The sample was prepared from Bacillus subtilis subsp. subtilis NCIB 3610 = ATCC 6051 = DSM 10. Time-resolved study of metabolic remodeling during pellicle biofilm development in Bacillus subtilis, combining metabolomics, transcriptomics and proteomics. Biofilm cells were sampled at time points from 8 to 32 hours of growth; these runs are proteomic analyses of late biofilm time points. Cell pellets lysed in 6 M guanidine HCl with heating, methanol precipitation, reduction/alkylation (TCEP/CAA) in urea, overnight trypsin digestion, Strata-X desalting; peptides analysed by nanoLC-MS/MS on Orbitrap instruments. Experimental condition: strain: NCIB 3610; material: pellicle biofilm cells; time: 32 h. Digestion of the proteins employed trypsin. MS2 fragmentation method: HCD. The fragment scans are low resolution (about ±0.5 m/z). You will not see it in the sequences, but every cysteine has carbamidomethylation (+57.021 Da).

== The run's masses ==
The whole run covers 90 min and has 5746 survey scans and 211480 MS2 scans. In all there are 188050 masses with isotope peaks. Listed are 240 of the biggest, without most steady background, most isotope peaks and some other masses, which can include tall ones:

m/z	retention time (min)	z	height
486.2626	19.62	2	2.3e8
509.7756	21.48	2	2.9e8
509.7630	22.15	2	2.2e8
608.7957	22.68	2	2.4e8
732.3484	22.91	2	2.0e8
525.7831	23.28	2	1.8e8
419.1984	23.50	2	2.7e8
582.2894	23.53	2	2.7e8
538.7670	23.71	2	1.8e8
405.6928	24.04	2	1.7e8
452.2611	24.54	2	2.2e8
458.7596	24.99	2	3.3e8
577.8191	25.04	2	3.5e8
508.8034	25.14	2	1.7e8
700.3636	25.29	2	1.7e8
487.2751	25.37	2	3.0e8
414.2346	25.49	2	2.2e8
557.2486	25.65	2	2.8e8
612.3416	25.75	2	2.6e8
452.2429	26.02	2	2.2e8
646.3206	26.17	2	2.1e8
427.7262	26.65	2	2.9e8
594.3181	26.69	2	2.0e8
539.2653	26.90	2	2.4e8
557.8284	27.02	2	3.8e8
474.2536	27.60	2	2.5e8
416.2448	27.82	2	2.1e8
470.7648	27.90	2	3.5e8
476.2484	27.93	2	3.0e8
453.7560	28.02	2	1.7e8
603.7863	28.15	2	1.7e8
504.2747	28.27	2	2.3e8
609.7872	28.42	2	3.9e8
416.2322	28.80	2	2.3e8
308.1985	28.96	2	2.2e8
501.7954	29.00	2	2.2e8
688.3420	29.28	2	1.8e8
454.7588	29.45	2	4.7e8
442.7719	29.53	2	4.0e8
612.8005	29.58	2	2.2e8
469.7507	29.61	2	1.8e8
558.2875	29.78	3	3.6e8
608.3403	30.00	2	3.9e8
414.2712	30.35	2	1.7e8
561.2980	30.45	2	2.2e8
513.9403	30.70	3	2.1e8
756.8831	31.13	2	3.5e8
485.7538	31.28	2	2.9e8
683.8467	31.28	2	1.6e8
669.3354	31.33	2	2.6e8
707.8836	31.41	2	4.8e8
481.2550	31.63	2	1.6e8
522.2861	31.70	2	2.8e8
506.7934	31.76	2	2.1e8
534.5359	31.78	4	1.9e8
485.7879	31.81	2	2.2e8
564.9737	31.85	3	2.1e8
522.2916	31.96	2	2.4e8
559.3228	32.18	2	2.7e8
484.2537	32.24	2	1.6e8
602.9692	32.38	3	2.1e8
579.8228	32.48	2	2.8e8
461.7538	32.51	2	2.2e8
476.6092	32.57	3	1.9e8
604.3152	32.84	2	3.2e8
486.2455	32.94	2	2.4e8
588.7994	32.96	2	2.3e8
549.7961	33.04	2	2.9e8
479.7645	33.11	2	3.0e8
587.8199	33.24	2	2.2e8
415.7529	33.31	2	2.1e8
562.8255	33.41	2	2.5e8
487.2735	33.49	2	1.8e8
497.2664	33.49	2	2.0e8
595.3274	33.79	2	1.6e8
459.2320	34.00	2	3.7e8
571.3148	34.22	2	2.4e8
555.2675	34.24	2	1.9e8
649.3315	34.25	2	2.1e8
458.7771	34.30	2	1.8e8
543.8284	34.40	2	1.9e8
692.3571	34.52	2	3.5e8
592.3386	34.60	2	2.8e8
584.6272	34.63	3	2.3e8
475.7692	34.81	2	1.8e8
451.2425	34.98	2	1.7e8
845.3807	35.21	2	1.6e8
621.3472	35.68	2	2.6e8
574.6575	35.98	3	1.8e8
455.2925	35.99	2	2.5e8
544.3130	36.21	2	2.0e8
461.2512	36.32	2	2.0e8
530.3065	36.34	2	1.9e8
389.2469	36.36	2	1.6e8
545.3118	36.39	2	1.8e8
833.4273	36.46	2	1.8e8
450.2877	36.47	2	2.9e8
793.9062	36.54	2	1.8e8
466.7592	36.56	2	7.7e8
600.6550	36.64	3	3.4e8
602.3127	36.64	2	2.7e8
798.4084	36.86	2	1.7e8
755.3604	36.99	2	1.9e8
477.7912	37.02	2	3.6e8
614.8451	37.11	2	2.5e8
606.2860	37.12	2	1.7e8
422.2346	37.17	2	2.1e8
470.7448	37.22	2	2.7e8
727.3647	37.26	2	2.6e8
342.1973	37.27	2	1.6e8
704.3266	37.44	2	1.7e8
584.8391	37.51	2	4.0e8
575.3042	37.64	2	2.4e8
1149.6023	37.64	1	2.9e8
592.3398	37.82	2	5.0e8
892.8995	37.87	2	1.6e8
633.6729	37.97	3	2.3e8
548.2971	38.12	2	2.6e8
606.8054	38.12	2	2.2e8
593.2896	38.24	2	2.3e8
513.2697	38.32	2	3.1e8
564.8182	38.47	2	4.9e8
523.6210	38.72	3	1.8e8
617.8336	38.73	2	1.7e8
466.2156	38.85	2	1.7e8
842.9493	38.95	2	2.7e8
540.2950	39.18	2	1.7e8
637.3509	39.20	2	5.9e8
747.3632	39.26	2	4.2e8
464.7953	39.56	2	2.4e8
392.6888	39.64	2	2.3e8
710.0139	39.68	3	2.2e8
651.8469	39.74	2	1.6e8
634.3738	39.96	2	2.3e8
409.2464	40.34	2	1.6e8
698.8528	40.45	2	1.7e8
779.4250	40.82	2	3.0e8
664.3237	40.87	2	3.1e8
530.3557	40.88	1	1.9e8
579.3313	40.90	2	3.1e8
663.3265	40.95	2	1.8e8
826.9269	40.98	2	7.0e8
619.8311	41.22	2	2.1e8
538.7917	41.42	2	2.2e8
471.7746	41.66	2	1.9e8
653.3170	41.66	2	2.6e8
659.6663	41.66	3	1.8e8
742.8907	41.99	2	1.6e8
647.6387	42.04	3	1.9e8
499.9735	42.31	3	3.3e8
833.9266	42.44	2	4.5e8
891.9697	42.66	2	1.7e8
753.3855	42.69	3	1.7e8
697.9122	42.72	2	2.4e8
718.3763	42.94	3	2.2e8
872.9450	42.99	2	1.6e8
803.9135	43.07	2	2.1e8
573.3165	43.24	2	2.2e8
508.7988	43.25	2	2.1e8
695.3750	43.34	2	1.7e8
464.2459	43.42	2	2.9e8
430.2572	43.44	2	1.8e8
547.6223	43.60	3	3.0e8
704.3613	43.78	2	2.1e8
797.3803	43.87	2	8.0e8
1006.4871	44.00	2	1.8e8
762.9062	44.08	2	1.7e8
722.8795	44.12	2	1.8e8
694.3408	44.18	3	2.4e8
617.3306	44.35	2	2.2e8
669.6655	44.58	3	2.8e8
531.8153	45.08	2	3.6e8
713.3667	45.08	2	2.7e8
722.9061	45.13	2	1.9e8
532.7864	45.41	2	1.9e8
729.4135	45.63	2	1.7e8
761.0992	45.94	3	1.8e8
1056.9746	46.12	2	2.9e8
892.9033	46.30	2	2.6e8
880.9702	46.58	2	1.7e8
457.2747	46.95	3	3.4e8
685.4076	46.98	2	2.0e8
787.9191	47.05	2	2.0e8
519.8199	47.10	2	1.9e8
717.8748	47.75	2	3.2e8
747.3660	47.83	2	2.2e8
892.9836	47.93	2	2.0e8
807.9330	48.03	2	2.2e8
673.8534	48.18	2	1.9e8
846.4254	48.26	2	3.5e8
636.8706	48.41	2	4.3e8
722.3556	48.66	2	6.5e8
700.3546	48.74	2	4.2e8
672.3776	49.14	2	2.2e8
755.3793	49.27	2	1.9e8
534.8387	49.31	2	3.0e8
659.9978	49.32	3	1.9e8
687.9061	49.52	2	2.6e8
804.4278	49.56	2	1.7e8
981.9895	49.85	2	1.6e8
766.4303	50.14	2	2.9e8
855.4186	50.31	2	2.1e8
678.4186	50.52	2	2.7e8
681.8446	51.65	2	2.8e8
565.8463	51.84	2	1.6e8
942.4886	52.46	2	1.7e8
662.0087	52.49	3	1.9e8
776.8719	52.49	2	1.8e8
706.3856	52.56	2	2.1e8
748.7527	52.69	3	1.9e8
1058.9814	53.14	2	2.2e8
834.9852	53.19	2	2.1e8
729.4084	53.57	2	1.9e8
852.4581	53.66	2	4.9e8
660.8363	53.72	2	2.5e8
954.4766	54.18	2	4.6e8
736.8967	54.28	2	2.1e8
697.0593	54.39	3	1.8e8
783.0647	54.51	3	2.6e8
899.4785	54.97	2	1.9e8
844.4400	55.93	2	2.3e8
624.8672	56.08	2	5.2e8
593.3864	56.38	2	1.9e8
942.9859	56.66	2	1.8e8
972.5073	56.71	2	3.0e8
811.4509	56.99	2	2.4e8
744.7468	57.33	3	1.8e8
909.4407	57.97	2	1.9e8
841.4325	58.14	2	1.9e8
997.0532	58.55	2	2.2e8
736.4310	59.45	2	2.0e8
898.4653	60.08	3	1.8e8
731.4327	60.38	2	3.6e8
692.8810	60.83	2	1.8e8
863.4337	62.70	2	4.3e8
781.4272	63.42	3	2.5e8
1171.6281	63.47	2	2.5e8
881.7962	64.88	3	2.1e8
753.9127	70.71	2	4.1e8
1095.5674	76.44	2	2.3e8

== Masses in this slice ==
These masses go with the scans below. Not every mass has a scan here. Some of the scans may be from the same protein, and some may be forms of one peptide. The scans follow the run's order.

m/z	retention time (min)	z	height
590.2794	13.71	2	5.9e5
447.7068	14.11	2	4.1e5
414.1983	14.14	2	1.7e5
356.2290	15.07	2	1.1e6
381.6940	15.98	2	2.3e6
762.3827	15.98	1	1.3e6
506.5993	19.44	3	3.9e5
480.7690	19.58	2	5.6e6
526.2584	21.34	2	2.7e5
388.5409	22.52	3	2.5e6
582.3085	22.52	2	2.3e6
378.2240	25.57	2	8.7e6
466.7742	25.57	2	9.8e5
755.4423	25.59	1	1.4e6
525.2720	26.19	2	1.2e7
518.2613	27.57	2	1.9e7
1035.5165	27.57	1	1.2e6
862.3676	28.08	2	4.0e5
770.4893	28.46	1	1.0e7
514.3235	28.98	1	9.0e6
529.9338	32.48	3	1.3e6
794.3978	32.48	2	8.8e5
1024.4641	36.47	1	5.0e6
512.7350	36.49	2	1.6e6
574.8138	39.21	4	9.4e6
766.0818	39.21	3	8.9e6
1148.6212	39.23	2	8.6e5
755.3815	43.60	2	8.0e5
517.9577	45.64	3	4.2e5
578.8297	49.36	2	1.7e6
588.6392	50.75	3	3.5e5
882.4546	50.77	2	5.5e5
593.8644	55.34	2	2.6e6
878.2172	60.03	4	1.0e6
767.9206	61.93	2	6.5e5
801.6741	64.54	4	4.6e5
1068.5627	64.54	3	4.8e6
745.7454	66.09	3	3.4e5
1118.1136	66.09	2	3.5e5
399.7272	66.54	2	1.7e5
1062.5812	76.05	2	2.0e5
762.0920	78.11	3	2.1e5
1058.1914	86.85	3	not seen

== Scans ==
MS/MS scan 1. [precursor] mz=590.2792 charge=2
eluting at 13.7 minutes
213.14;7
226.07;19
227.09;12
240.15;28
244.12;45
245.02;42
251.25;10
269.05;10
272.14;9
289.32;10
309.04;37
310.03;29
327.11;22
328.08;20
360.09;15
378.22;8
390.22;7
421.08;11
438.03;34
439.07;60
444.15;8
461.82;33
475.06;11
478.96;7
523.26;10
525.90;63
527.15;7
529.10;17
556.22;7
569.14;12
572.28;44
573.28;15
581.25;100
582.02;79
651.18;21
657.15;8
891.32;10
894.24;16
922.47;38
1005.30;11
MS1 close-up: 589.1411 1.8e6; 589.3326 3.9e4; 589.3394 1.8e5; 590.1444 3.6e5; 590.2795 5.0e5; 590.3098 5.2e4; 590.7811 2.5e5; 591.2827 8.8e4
Labelled peaks: 360.09 -> y3 +ANR | 523.26 -> y4 +Y | 651.18 -> y5 +Q | 894.24 -> y7 +NE | 525.90 -> y8^2 +R | 529.10 -> b4 | 657.15 -> b5 +Q | 891.32 -> b7 +YA | 1005.30 -> b8 +N | 269.05 -> b2-NH3 | 581.25 -> prec-H2O^2
Peptide: ERNEQYANR 99%
Source protein: Methylenetetrahydrofolate--tRNA-(uracil-5-)-methyltransferase TrmFO (trmFO, P39815)

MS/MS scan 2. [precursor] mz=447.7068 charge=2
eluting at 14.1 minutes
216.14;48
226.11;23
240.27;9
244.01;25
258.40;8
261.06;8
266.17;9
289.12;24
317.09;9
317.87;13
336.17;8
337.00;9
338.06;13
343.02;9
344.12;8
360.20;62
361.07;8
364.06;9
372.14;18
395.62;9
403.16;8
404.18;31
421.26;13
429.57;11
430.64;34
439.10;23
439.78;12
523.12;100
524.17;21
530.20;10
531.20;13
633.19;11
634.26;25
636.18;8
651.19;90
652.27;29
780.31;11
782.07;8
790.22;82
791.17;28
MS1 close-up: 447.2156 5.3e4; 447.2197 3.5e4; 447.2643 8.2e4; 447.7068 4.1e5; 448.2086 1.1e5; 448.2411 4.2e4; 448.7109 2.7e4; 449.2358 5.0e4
Relative to scan 1, this peptide measures about 285.14 Da lighter. The peaks in common include scan 1's y3, y4 and y5. Moved by the same mass: that scan's b4 to 244.01 (b2 here), b5 to 372.14 (b3 here).
Labelled peaks: 289.12 -> y2 +NR | 360.20 -> y3 +A | 523.12 -> y4 +Y | 651.19 -> y5 +Q | 780.31 -> y6 +E | 244.01 -> b2 +NE | 372.14 -> b3 +Q | 634.26 -> y5-NH3 | 226.11 -> b2-H2O | 216.14 -> a2 | 361.07 -> y3 M+1 | 524.17 -> y4 M+1 | 652.27 -> y5 M+1
Peptide: NEQYANR 99%
Source protein: Methylenetetrahydrofolate--tRNA-(uracil-5-)-methyltransferase TrmFO (trmFO, P39815)

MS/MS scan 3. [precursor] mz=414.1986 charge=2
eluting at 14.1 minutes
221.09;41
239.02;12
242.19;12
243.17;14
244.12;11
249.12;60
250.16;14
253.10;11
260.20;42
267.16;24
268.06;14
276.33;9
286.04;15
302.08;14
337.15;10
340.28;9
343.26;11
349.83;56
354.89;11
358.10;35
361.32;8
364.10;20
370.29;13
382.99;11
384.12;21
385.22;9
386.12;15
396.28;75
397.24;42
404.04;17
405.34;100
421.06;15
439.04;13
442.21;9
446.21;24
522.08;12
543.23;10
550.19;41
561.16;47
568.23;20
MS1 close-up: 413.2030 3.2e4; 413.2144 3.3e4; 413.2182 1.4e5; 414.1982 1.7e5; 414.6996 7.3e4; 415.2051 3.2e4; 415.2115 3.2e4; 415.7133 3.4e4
Labelled peaks: 260.20 -> y2 +LK | 446.21 -> y4 +GE | 561.16 -> y5 +D | 349.83 -> y6^2 +H | 267.16 -> b2 +EH | 439.04 -> b4 +DG | 568.23 -> b5 +E | 242.19 -> y2-H2O | 243.17 -> y2-NH3 | 249.12 -> b2-H2O | 364.10 -> b3-H2O | 421.06 -> b4-H2O | 550.19 -> b5-H2O | 239.02 -> a2 | 405.34 -> prec-H2O^2
Peptide: EHDGELK 99%
Source protein: Sporulation kinase C (kinC, P39764)

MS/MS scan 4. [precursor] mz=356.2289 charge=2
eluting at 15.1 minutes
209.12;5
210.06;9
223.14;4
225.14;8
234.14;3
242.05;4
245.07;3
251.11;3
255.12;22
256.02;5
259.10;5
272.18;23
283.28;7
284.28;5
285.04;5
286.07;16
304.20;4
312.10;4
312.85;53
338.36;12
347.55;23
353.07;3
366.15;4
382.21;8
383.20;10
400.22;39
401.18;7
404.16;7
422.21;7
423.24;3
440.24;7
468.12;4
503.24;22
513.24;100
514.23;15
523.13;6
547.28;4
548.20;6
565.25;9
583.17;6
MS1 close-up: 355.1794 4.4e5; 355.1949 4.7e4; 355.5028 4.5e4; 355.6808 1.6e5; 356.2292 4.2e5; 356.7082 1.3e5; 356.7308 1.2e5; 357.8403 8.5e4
Labelled peaks: 272.18 -> y2 +PR | 400.22 -> y4 +AG | 513.24 -> y5 +I | 383.20 -> b4 | 440.24 -> b5 +G | 255.12 -> y2-NH3 | 382.21 -> y4-H2O | 422.21 -> b5-H2O | 401.18 -> y4 M+1 | 514.23 -> y5 M+1
Peptide: VVIAGPR 99%
Source protein: a variant or close relative of 4-hydroxy-tetrahydrodipicolinate reductase (dapB, P42976)

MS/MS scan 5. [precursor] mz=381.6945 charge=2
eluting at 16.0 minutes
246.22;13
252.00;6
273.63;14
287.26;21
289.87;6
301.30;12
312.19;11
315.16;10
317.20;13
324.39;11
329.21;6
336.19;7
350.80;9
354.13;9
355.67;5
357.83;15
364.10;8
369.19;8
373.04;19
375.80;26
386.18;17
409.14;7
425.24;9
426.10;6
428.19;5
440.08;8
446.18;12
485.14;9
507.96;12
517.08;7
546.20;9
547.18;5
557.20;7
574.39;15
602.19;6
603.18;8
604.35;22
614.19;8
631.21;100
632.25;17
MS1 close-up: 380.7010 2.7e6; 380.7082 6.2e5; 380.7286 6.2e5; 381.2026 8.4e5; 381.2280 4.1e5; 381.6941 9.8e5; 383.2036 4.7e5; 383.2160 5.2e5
Labelled peaks: 246.22 -> y2 +VK | 574.39 -> y5 +QEA | 631.21 -> y6 +G | 517.08 -> b5 | 317.20 -> y3 or b3 | 446.18 -> b4 or y4 | 373.04 -> prec-H2O^2 | 632.25 -> y6 M+1
Peptide: MGQEAVK 99%
Source protein: 4-hydroxy-tetrahydrodipicolinate reductase (dapB, P42976)

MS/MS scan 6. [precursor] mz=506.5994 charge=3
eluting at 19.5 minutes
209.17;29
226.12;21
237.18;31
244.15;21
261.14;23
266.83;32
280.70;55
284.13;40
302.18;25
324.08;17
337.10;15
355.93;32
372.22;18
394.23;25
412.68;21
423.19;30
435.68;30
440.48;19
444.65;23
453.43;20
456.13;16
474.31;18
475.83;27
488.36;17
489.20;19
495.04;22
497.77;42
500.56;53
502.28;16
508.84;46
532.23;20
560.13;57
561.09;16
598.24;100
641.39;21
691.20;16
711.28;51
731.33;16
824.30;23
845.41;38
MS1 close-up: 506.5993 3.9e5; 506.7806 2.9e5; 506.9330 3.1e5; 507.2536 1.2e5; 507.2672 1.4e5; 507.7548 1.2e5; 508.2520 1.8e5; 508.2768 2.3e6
Labelled peaks: 261.14 -> y2 +NK | 502.28 -> y4 +IQ | 731.33 -> y6 +TQ | 845.41 -> y7 +N | 641.39 -> y11^2 | 691.20 -> y12^2 +V | 237.18 -> b2 +HV | 560.13 -> b5 +ADH | 280.70 -> b5^2 | 337.10 -> b6^2 +I | 394.23 -> b7^2 +N | 444.65 -> b8^2 +T | 508.84 -> b9^2 +Q | 244.15 -> y2-NH3 | 372.22 -> y3-NH3 | 435.68 -> b8-H2O^2 | 209.17 -> a2 | 532.23 -> a5 | 423.19 -> b4 or y7^2 | 500.56 -> prec-H2O^3 | 561.09 -> b5 M+1
Peptide: HVADHINTQIQNK 99%
Source protein: Sporulation kinase C (kinC, P39764)

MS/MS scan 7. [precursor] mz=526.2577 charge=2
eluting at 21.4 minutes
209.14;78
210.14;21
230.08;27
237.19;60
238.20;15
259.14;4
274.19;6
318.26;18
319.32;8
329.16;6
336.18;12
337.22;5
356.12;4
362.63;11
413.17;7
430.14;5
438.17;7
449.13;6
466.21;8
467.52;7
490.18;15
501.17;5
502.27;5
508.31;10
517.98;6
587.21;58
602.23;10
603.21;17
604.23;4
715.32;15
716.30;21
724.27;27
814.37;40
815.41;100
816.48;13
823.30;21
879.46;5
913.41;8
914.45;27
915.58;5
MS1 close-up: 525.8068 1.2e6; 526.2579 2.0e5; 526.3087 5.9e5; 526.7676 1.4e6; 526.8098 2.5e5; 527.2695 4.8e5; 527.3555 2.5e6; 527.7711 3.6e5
Labelled peaks: 490.18 -> y4 | 603.21 -> y5 +I | 879.46 -> y7 +EM(ox) | 449.13 -> b4 | 604.23 -> y5 M+1
Peptide: TAEM(ox)ISEVR 90%
Source protein: 4-hydroxy-tetrahydrodipicolinate reductase (dapB, P42976)

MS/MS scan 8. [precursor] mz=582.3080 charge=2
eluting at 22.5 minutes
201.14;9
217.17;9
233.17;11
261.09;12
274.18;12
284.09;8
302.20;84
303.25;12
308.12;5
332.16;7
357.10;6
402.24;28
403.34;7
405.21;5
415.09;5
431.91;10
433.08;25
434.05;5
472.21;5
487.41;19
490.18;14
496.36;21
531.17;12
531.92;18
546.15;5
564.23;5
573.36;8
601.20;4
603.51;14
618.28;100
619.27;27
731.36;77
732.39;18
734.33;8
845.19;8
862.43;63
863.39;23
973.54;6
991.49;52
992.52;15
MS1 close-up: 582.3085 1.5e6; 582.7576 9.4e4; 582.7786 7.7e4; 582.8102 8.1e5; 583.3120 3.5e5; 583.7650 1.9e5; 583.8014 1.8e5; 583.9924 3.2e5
Labelled peaks: 402.24 -> y3 +VRK | 531.17 -> y4 +E | 618.28 -> y5 +S | 731.36 -> y6 +I | 862.43 -> y7 +M | 431.91 -> y7^2 | 991.49 -> y8 +E | 496.36 -> y8^2 | 531.92 -> y9^2 +A | 302.20 -> b3 +TAE | 433.08 -> b4 +M | 546.15 -> b5 +I | 601.20 -> y5-NH3 | 973.54 -> y8-H2O | 487.41 -> y8-H2O^2 | 284.09 -> b3-H2O | 415.09 -> b4-H2O | 274.18 -> a3 | 405.21 -> a4 | 734.33 -> a7 | 573.36 -> prec-H2O^2 | 403.34 -> y3 M+1 | 434.05 -> b4 M+1 | 619.27 -> y5 M+1 | 732.39 -> y6 M+1 | 863.39 -> y7 M+1 | 992.52 -> y8 M+1
Peptide: TAEMISEVRK 99%
Source protein: 4-hydroxy-tetrahydrodipicolinate reductase (dapB, P42976)

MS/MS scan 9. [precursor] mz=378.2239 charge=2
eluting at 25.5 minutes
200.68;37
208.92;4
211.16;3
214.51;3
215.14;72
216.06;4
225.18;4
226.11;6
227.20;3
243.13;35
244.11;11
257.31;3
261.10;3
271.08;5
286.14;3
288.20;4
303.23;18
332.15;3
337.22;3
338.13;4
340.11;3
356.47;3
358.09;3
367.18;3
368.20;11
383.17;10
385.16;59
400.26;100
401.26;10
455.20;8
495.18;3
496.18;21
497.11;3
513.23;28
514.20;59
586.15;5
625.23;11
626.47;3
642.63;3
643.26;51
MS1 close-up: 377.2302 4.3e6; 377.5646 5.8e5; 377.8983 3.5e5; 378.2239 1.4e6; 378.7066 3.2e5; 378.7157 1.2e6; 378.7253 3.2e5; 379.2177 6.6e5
Labelled peaks: 303.23 -> y3 +GAR | 400.26 -> y4 +P | 200.68 -> y4^2 | 513.23 -> y5 +L | 243.13 -> b2 +EI | 286.14 -> y3-NH3 | 383.17 -> y4-NH3 | 496.18 -> y5-NH3 | 225.18 -> b2-H2O | 338.13 -> b3-H2O | 215.14 -> a2 | 401.26 -> y4 M+1 | 497.11 -> y5-NH3 M+1
Peptide: EILPGAR 98%
Source protein: 4-hydroxy-tetrahydrodipicolinate reductase (dapB, P42976)

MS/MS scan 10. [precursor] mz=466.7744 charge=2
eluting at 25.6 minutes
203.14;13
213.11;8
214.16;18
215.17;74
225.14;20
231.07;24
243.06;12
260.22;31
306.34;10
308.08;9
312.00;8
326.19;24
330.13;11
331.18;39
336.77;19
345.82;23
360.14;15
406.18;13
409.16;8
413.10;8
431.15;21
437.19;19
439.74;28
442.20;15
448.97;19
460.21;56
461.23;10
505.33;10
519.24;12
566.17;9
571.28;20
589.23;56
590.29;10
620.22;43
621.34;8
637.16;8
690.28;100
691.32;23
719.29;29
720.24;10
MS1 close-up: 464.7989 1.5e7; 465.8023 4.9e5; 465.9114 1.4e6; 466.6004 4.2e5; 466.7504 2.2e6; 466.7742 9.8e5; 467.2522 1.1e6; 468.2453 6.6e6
Labelled peaks: 406.18 -> y4 | 519.24 -> y5 +I | 260.22 -> y5^2 | 620.22 -> y6 +T | 719.29 -> y7 +V | 360.14 -> y7^2 | 214.16 -> b3 +GGV | 621.34 -> y6 M+1 | 720.24 -> y7 M+1
Peptide: GGVVTISTAK 90%
Source protein: Sporulation kinase C (kinC, P39764)

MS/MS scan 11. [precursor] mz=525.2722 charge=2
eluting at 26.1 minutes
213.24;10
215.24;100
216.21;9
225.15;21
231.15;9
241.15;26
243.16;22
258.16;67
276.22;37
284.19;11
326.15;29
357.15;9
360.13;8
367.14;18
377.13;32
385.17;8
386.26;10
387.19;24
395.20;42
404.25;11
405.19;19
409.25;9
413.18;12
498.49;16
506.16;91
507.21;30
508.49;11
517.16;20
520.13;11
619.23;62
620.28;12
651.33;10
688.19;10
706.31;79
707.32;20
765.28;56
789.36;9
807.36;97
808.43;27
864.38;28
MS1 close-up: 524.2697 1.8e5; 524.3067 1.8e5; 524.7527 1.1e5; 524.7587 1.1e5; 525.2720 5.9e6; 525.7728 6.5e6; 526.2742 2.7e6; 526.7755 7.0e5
Labelled peaks: 276.22 -> y2 +EK | 405.19 -> y3 +E | 506.16 -> y4 +T | 619.23 -> y5 +L | 706.31 -> y6 +S | 807.36 -> y7 +T | 404.25 -> y7^2 | 243.16 -> b2 +EL | 387.19 -> y3-H2O | 789.36 -> y7-H2O | 225.15 -> b2-H2O | 326.15 -> b3-H2O | 413.18 -> b4-H2O | 215.24 -> a2 | 507.21 -> y4 M+1 | 620.28 -> y5 M+1 | 707.32 -> y6 M+1 | 808.43 -> y7 M+1
Peptide: ELTSLTEEK 99%
Source protein: 4-hydroxy-tetrahydrodipicolinate reductase (dapB, P42976)

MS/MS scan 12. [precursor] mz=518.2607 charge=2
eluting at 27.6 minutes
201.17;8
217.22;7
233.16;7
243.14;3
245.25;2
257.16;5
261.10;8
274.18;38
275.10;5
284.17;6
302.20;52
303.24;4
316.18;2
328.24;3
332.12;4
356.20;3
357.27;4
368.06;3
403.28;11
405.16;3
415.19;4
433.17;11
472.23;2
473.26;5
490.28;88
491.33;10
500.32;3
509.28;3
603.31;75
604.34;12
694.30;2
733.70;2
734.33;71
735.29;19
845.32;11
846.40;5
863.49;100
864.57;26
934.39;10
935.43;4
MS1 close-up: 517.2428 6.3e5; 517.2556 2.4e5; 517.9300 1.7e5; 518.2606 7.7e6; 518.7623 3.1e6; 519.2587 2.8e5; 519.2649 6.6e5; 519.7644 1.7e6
Relative to scan 7, the neutral mass is about 15.99 Da lighter. Shared peaks include that scan's y4 and y5. Moved by the same mass: scan 7's b4 to 433.17, y7 to 863.49.
Labelled peaks: 403.28 -> y3 +EVR | 490.28 -> y4 +S | 603.31 -> y5 +I | 734.33 -> y6 +M | 863.49 -> y7 +E | 934.39 -> y8 +A | 302.20 -> b3 +TAE | 433.17 -> b4 +M | 257.16 -> y2-NH3 | 472.23 -> y4-H2O | 473.26 -> y4-NH3 | 845.32 -> y7-H2O | 284.17 -> b3-H2O | 415.19 -> b4-H2O | 405.16 -> a4 | 274.18 -> y2 or a3 | 509.28 -> prec-H2O^2 | 491.33 -> y4 M+1 | 604.34 -> y5 M+1 | 735.29 -> y6 M+1 | 864.57 -> y7 M+1 | 935.43 -> y8 M+1
Peptide: TAEMISEVR 99%
Source protein: 4-hydroxy-tetrahydrodipicolinate reductase (dapB, P42976)

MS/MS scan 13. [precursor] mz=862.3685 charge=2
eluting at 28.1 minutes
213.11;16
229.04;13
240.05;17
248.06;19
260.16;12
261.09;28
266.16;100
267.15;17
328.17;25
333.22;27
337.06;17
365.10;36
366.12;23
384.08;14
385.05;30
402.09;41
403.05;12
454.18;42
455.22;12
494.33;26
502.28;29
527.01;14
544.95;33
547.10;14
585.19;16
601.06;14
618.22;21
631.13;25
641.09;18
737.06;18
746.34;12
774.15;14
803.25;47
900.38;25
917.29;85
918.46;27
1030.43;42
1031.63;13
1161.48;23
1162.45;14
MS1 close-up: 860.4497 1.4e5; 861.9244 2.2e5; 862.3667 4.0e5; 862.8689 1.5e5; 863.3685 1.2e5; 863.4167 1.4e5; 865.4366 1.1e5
Labelled peaks: 260.16 -> y2 +LK | 502.28 -> y4 +NQ | 631.13 -> y5 +E | 746.34 -> y6 +D | 803.25 -> y7 +G | 402.09 -> y7^2 | 917.29 -> y8 +N | 1030.43 -> y9 +I | 1161.48 -> y10 +M | 403.05 -> b4 | 900.38 -> y8-NH3 | 213.11 -> b2-H2O | 385.05 -> b4-H2O | 544.95 -> b5-H2O | 918.46 -> y8 M+1 | 1162.45 -> y10 M+1
Peptide: ETDGCMINGDENQLK 99%
Source protein: Sporulation kinase C (kinC, P39764)

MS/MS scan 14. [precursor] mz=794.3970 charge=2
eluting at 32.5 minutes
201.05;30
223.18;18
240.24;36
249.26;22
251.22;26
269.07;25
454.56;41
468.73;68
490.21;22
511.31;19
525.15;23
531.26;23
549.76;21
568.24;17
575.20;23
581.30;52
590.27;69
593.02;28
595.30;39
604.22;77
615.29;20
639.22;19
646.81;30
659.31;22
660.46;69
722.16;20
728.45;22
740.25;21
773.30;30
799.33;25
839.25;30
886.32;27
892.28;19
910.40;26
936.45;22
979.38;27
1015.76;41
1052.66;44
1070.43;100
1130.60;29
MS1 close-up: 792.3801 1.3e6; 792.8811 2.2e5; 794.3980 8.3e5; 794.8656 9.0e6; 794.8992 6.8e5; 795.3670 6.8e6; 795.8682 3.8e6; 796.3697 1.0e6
Labelled peaks: 531.26 -> y4 | 660.46 -> y5 +E | 773.30 -> y6 +I | 886.32 -> y7 +L | 1015.76 -> y8 +E | 1130.60 -> y9 +D | 240.24 -> b2-H2O | 910.40 -> b8-H2O
Peptide: KEAEDELIEINER 99%
Source protein: Sporulation kinase C (kinC, P39764)

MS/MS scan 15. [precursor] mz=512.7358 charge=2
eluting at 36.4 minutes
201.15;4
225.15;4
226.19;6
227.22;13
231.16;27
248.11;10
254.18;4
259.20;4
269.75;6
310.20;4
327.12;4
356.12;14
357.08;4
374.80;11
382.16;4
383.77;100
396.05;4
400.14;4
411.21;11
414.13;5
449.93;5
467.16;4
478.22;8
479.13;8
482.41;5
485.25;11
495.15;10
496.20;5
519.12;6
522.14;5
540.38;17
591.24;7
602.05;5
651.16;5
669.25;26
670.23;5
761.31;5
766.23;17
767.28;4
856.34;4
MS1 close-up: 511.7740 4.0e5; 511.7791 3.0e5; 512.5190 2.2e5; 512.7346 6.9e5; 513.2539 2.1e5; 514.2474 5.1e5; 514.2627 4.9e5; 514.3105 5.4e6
Labelled peaks: 248.11 -> y2 +TK | 411.21 -> y3 +Y | 540.38 -> y4 +E | 669.25 -> y5 +E | 766.23 -> y6 +P | 383.77 -> y6^2 | 259.20 -> b2 +(pyro)-QF | 356.12 -> b3 +P | 485.25 -> b4 +E | 522.14 -> y4-H2O | 651.16 -> y5-H2O | 374.80 -> y6-H2O^2 | 467.16 -> b4-H2O | 231.16 -> a2 or y2-NH3 | 357.08 -> b3 M+1 | 670.23 -> y5 M+1 | 767.28 -> y6 M+1
Peptide: (pyro)-QFPEEYTK 99%
Source protein: Global transcriptional regulator CodY (codY, P39779)

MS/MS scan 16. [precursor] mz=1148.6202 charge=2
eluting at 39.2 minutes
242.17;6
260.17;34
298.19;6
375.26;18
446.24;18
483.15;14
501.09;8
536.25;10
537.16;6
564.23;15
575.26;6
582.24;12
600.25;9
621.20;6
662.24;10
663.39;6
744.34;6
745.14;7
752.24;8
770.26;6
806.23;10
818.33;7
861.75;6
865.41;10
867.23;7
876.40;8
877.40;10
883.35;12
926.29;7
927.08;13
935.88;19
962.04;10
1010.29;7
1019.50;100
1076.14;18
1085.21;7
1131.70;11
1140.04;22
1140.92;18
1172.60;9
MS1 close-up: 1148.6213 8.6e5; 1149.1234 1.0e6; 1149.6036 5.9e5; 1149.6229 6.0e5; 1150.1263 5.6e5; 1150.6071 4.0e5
Labelled peaks: 260.17 -> y2 +LK | 375.26 -> y3 +D | 446.24 -> y4 +A | 575.26 -> y5 +E | 662.24 -> y6 +S | 298.19 -> b3 +IAL | 564.23 -> b5 +EH | 621.20 -> b6 +G | 876.40 -> b8 +VR | 744.34 -> b15^2 | 1019.50 -> b20^2 | 242.17 -> y2-H2O | 536.25 -> a5 | 663.39 -> y6 M+1
Peptide: IALEHGVRPVVGTTGFSEADLK 99%
Source protein: 4-hydroxy-tetrahydrodipicolinate reductase (dapB, P42976)

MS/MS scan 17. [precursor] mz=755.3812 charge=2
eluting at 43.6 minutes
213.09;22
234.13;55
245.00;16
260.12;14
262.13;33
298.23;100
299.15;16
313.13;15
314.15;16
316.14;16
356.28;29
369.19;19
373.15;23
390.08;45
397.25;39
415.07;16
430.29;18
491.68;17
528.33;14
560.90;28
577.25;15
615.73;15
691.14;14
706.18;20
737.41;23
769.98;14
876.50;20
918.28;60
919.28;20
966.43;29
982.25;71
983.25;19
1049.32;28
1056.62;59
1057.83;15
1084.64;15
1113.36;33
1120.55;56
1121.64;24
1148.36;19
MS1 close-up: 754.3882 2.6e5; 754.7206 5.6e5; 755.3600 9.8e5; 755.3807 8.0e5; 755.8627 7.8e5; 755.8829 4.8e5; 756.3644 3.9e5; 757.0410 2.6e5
Labelled peaks: 260.12 -> y2 +LK | 430.29 -> y4 +GL | 577.25 -> y5 +F | 876.50 -> y8 +NAN | 1120.55 -> y10 +PM(ox) | 560.90 -> y10^2 | 262.13 -> b2 +NF | 390.08 -> b3 +Q | 356.28 -> y3-NH3 | 245.00 -> b2-NH3 | 373.15 -> b3-NH3 | 234.13 -> a2 | 1121.64 -> y10 M+1
Peptide: NFQPM(ox)NANFGLLK 99%
Source protein: Methylenetetrahydrofolate--tRNA-(uracil-5-)-methyltransferase TrmFO (trmFO, P39815)

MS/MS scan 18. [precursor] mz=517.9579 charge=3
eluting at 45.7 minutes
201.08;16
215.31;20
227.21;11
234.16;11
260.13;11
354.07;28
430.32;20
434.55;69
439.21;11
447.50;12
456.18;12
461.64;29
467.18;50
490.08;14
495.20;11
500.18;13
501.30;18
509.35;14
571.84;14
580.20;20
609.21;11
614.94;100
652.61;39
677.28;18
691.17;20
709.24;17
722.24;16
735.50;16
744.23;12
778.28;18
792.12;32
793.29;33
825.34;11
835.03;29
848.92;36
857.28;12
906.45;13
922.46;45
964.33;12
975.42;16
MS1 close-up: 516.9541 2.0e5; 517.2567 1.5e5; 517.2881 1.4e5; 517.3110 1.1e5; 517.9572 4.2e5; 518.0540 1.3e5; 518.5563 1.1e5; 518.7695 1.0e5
Labelled peaks: 234.16 -> y2 +SK | 430.32 -> y4 +PV | 501.30 -> y5 +A | 744.23 -> y7 +DQ | 857.28 -> y8 +L | 495.20 -> b4 | 227.21 -> b2-H2O | 677.28 -> b6-H2O | 354.07 -> a3
Peptide: MIHLSILDQAPVSK 90%
Source protein: Uncharacterized protein YceB (yceB, O34504)

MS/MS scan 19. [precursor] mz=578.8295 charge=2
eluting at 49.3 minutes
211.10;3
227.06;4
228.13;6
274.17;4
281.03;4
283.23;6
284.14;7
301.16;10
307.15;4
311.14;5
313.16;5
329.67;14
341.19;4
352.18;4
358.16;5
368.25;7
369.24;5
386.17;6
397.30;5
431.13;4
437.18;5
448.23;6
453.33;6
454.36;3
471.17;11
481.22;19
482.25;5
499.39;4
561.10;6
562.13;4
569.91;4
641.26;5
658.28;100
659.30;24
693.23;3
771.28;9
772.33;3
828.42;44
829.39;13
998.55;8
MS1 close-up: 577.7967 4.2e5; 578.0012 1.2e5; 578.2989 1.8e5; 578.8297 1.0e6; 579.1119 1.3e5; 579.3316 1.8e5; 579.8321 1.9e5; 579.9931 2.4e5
Labelled peaks: 448.23 -> y3 +CLR | 658.28 -> y5 +PI | 329.67 -> y5^2 | 771.28 -> y6 +L | 828.42 -> y7 +G | 998.55 -> y9 +GL | 386.17 -> b5 | 499.39 -> b6 +L | 431.13 -> y3-NH3 | 641.26 -> y5-NH3 | 311.14 -> b4-H2O | 368.25 -> b5-H2O | 481.22 -> b6-H2O | 301.16 -> a4 | 358.16 -> a5 | 471.17 -> y8^2 or a6 | 569.91 -> prec-H2O^2 | 482.25 -> b6-H2O M+1 | 659.30 -> y5 M+1 | 772.33 -> y6 M+1 | 829.39 -> y7 M+1
Peptide: GTGLGLPICLR 99%
Source protein: Sporulation kinase C (kinC, P39764)

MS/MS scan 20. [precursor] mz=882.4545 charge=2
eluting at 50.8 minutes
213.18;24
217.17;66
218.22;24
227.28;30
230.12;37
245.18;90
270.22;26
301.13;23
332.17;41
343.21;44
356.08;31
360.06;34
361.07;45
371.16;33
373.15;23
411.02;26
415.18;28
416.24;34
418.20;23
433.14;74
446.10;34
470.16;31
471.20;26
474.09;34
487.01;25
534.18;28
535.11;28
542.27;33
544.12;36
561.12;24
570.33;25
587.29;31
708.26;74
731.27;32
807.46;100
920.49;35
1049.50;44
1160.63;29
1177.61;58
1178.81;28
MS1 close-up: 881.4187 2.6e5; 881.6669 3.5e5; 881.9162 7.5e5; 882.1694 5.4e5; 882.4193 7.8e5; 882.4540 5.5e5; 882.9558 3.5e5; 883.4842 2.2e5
Labelled peaks: 433.14 -> y4 | 561.12 -> y5 +Q | 708.26 -> y6 +F | 807.46 -> y7 +V | 920.49 -> y8 +I | 1049.50 -> y9 +E | 1177.61 -> y10 +Q | 245.18 -> b2 +IM | 360.06 -> b3 +D | 474.09 -> b4 +N | 587.29 -> b5 +L | 415.18 -> y4-H2O | 1160.63 -> y10-NH3 | 227.28 -> b2-H2O | 570.33 -> b5-NH3 | 217.17 -> a2 | 332.17 -> y3 or a3 | 1178.81 -> y10 M+1
Peptide: IMDNLQEIVFQTNAK 99%
Source protein: Sporulation kinase C (kinC, P39764)

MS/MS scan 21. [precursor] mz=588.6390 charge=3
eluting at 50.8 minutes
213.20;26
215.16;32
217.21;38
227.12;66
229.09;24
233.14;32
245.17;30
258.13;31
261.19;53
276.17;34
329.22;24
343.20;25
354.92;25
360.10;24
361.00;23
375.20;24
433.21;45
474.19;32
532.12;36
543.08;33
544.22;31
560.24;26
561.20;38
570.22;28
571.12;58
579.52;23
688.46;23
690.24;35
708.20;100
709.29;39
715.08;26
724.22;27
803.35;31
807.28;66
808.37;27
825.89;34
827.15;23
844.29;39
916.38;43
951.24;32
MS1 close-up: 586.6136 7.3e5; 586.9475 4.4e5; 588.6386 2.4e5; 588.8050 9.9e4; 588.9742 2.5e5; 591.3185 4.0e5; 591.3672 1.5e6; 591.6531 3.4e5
The same neutral mass as scan 20, in a different charge state and at about the same time. Recurring here: that scan's b2, b3, b4, y4, y5, y6 and y7.
Labelled peaks: 433.21 -> y4 | 561.20 -> y5 +Q | 708.20 -> y6 +F | 354.92 -> y6^2 | 807.28 -> y7 +V | 825.89 -> y14^2 | 245.17 -> b2 +IM | 360.10 -> b3 +D | 474.19 -> b4 +N | 715.08 -> b6 +LQ | 844.29 -> b7 +E | 570.22 -> b5-NH3 | 217.21 -> y4^2 or a2 | 709.29 -> y6 M+1 | 808.37 -> y7 M+1
Peptide: IMDNLQEIVFQTNAK 99%
Source protein: Sporulation kinase C (kinC, P39764)

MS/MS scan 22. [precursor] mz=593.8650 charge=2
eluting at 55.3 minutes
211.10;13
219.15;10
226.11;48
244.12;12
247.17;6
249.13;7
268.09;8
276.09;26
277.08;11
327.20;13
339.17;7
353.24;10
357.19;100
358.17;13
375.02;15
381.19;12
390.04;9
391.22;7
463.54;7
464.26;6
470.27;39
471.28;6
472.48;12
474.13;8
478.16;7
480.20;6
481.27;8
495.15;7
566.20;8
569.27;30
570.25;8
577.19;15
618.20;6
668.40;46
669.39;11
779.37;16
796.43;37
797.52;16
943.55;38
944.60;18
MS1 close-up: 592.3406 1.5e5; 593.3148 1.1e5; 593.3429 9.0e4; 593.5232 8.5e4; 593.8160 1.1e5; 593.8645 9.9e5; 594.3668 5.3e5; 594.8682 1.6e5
Labelled peaks: 357.19 -> y3 +PLK | 470.27 -> y4 +L | 569.27 -> y5 +V | 668.40 -> y6 +V | 796.43 -> y7 +Q | 943.55 -> y8 +F | 472.48 -> y8^2 | 244.12 -> b3 +GSV | 618.20 -> b6 +FQV | 339.17 -> y3-H2O | 779.37 -> y7-NH3 | 226.11 -> b3-H2O | 358.17 -> y3 M+1 | 471.28 -> y4 M+1 | 570.25 -> y5 M+1 | 669.39 -> y6 M+1 | 797.52 -> y7 M+1 | 944.60 -> y8 M+1
Peptide: GSVFQVVLPLK 99%
Source protein: Sporulation kinase C (kinC, P39764)

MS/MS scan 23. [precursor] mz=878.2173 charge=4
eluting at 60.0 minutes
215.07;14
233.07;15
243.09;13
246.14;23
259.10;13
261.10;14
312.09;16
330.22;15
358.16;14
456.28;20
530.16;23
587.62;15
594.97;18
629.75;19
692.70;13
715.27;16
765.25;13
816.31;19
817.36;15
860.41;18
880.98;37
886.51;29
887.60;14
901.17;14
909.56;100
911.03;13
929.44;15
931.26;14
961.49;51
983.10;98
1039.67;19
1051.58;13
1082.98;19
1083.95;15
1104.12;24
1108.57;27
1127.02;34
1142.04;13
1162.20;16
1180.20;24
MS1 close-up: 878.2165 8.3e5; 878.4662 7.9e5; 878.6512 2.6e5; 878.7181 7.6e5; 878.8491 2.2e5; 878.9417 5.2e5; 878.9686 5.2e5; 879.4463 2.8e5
Labelled peaks: none made
Peptide: unidentified

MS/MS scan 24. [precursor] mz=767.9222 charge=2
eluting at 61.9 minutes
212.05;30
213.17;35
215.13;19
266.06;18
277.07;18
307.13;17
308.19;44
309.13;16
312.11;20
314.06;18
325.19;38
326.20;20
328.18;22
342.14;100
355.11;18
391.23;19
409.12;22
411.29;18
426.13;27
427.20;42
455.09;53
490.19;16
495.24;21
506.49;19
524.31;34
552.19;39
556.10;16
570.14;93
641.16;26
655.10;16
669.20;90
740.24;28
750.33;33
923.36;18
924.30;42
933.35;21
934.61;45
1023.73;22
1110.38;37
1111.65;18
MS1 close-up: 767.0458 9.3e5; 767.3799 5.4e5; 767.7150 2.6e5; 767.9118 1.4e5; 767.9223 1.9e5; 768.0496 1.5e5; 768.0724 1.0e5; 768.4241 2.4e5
Labelled peaks: 391.23 -> y3 +IMK | 923.36 -> y8 | 212.05 -> b2 +NP | 325.19 -> b3 +L | 426.13 -> b4 +T | 307.13 -> b3-H2O | 308.19 -> b3-NH3 | 409.12 -> b4-NH3 | 495.24 -> b5-H2O
Peptide: NPLTSVSGFLQIMK 90%
Source protein: Sporulation kinase C (kinC, P39764)

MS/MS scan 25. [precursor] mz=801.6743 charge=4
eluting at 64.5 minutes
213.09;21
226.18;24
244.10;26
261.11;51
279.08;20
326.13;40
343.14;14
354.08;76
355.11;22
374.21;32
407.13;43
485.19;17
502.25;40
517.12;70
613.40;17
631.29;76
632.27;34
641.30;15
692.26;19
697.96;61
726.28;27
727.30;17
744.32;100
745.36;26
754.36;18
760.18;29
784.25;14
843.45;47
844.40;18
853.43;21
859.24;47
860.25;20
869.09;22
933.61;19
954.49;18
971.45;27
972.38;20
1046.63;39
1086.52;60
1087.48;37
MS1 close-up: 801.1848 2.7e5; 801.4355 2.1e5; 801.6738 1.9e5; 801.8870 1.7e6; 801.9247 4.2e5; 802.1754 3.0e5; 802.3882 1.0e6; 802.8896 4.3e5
Labelled peaks: 692.26 -> y6 | 869.09 -> y16^2 | 933.61 -> y17^2 +E | 213.09 -> b2 +LV | 326.13 -> b3 +L | 641.30 -> b6 +GEE | 754.36 -> b7 +L | 853.43 -> b8 +V | 613.40 -> a6 | 697.96 -> y19^3 or y12^2 | 726.28 -> y13^2 or a7
Peptide: LVLGEELVIFPQETAIGSMAHYITTTNQK 90%
Source protein: Methylenetetrahydrofolate--tRNA-(uracil-5-)-methyltransferase TrmFO (trmFO, P39815)

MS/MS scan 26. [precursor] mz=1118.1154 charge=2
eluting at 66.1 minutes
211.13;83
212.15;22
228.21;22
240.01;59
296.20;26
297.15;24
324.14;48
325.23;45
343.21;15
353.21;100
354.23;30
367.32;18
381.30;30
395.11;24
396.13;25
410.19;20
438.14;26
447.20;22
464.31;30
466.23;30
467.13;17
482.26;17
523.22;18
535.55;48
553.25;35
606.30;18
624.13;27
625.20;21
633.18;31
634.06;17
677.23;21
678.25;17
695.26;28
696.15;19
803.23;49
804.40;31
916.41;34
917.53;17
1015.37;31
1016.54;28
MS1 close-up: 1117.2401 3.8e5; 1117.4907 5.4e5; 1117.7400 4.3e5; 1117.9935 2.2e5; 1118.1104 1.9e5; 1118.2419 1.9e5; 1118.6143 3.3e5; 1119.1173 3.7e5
Labelled peaks: 447.20 -> y4 | 633.18 -> y6 +GE | 803.23 -> y8 +GL | 916.41 -> y9 +L | 1015.37 -> y10 +V | 240.01 -> b3 +AAP | 353.21 -> b4 +L | 466.23 -> b5 +I | 523.22 -> b6 +G | 624.13 -> b7 +T | 695.26 -> b8 +A | 606.30 -> b7-H2O | 677.23 -> b8-H2O | 438.14 -> a5 | 354.23 -> b4 M+1 | 634.06 -> y6 M+1 | 804.40 -> y8 M+1 | 917.53 -> y9 M+1
Peptide: AAPLIGTAPELWVLGLGENSAR 99%
Source protein: Uncharacterized protein YceB (yceB, O34504)

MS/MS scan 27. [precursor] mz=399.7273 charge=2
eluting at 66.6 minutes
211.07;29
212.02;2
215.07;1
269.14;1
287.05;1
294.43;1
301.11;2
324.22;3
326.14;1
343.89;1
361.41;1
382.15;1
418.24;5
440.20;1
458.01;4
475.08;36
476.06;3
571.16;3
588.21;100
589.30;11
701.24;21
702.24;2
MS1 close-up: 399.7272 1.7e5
Labelled peaks: 418.24 -> y4 | 475.08 -> y5 +G | 588.21 -> y6 +I | 701.24 -> y7 +I | 211.07 -> b2 +PI | 324.22 -> b3 +I | 458.01 -> y5-NH3 | 571.16 -> y6-NH3 | 476.06 -> y5 M+1 | 589.30 -> y6 M+1 | 702.24 -> y7 M+1
Peptide: PIIGGGER 99%
Source protein: Global transcriptional regulator CodY (codY, P39779)

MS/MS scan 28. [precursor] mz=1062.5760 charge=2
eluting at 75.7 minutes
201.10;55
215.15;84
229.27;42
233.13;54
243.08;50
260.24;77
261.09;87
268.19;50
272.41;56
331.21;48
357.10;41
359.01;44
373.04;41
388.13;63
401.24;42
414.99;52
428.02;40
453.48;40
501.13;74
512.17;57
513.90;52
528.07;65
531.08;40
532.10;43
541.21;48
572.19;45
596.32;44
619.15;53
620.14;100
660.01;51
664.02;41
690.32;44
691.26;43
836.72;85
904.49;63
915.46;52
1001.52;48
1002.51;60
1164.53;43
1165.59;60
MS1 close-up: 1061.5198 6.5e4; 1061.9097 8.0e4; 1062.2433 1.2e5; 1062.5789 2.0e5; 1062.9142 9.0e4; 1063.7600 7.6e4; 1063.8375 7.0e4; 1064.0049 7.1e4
Labelled peaks: none made
Peptide: unassigned

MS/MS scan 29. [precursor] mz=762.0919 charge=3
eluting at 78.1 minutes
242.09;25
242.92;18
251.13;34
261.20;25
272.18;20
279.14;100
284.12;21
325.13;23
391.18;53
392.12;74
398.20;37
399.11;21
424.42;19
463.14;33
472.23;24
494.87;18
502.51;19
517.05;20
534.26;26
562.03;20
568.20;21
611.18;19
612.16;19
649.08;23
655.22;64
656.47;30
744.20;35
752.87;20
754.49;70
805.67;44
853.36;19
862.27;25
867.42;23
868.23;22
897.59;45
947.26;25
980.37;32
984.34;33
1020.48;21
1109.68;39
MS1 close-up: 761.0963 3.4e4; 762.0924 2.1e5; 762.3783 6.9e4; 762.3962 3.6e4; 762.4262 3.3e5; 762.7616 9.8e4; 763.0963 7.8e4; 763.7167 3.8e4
Labelled peaks: 261.20 -> y2 +NK | 398.20 -> y3 +H | 568.20 -> y5 +GI | 655.22 -> y6 +S | 754.49 -> y7 +V | 867.42 -> y8 +L | 980.37 -> y9 +L | 1109.68 -> y10 +E | 805.67 -> y15^2 | 862.27 -> y16^2 +L | 897.59 -> y17^2 +A | 947.26 -> y18^2 +V | 279.14 -> b2 +YD | 392.12 -> b3 +L | 562.03 -> b5 +VA | 752.87 -> y14-H2O^2 | 251.13 -> a2 | 534.26 -> a5
Peptide: YDLVALSNSVLELLVSGIHNK 99%
Source protein: Fatty acid metabolism regulator protein (fadR, P94548)

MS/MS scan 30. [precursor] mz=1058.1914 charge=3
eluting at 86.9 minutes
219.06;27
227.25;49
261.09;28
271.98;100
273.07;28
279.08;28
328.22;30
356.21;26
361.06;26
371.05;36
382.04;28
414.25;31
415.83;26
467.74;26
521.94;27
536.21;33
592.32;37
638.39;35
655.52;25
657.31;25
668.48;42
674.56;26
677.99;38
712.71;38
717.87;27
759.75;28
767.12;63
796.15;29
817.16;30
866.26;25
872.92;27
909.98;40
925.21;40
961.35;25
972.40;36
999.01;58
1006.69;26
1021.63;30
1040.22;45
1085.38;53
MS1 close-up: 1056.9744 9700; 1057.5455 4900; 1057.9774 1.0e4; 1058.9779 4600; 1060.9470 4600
Labelled peaks: none made
Peptide: unassigned

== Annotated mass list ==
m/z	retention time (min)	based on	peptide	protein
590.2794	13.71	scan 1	ERNEQYANR	trmFO
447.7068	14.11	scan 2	NEQYANR	trmFO
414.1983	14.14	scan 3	EHDGELK	kinC
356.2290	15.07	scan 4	VVIAGPR	a variant or close relative of dapB
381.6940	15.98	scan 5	MGQEAVK	dapB
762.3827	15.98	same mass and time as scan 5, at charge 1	MGQEAVK	dapB
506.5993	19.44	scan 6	HVADHINTQIQNK	kinC
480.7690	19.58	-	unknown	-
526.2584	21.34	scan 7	TAEM(ox)ISEVR	dapB
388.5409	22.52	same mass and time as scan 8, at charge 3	TAEMISEVRK	dapB
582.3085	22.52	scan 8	TAEMISEVRK	dapB
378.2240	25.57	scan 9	EILPGAR	dapB
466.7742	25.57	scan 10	GGVVTISTAK	kinC
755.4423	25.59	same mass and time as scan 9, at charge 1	EILPGAR	dapB
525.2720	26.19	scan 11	ELTSLTEEK	dapB
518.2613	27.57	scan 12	TAEMISEVR	dapB
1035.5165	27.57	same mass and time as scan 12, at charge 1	TAEMISEVR	dapB
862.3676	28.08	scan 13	ETDGCMINGDENQLK	kinC
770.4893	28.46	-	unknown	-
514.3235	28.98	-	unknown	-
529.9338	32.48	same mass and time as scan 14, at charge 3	KEAEDELIEINER	kinC
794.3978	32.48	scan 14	KEAEDELIEINER	kinC
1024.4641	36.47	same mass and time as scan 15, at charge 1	(pyro)-QFPEEYTK	codY
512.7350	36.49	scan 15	(pyro)-QFPEEYTK	codY
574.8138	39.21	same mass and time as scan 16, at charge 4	IALEHGVRPVVGTTGFSEADLK	dapB
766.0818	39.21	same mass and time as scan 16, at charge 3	IALEHGVRPVVGTTGFSEADLK	dapB
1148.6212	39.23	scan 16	IALEHGVRPVVGTTGFSEADLK	dapB
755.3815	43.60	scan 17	NFQPM(ox)NANFGLLK	trmFO
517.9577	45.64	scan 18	MIHLSILDQAPVSK	yceB
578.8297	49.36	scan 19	GTGLGLPICLR	kinC
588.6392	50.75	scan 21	IMDNLQEIVFQTNAK	kinC
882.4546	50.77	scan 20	IMDNLQEIVFQTNAK	kinC
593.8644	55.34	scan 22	GSVFQVVLPLK	kinC
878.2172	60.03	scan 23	unknown	-
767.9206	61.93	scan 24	NPLTSVSGFLQIMK	kinC
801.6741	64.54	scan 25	LVLGEELVIFPQETAIGSMAHYITTTNQK	trmFO
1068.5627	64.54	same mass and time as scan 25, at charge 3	LVLGEELVIFPQETAIGSMAHYITTTNQK	trmFO
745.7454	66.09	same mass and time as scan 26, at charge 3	AAPLIGTAPELWVLGLGENSAR	yceB
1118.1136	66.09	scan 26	AAPLIGTAPELWVLGLGENSAR	yceB
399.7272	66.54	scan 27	PIIGGGER	codY
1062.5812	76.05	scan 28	unknown	-
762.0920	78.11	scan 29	YDLVALSNSVLELLVSGIHNK	fadR
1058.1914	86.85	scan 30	unknown	-

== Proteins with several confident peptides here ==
- Scans 1, 2, 17 and 25: 4 peptides of Methylenetetrahydrofolate--tRNA-(uracil-5-)-methyltransferase TrmFO (trmFO, P39815). These scans cover residues 363-404 and 415-423 of its 435 residues.
- Scans 3, 6, 10, 13, 14, 19, 20, 21, 22 and 24: 9 peptides of Sporulation kinase C (kinC, P39764). These scans cover residues 83-97, 132-144, 192-204, 228-241, 312-326, 343-352, 387-397, 401-407 and 415-425 of its 428 residues.
- Scans 4, 5, 7, 8, 9, 11, 12 and 16: 7 peptides of 4-hydroxy-tetrahydrodipicolinate reductase (dapB, P42976) or of its close relatives.
- Scans 15 and 27: 2 peptides of Global transcriptional regulator CodY (codY, P39779). These scans cover residues 70-77 and 115-122 of its 259 residues.
- Scans 18 and 26: 2 peptides of Uncharacterized protein YceB (yceB, O34504). These scans cover residues 1-14 and 157-178 of its 331 residues.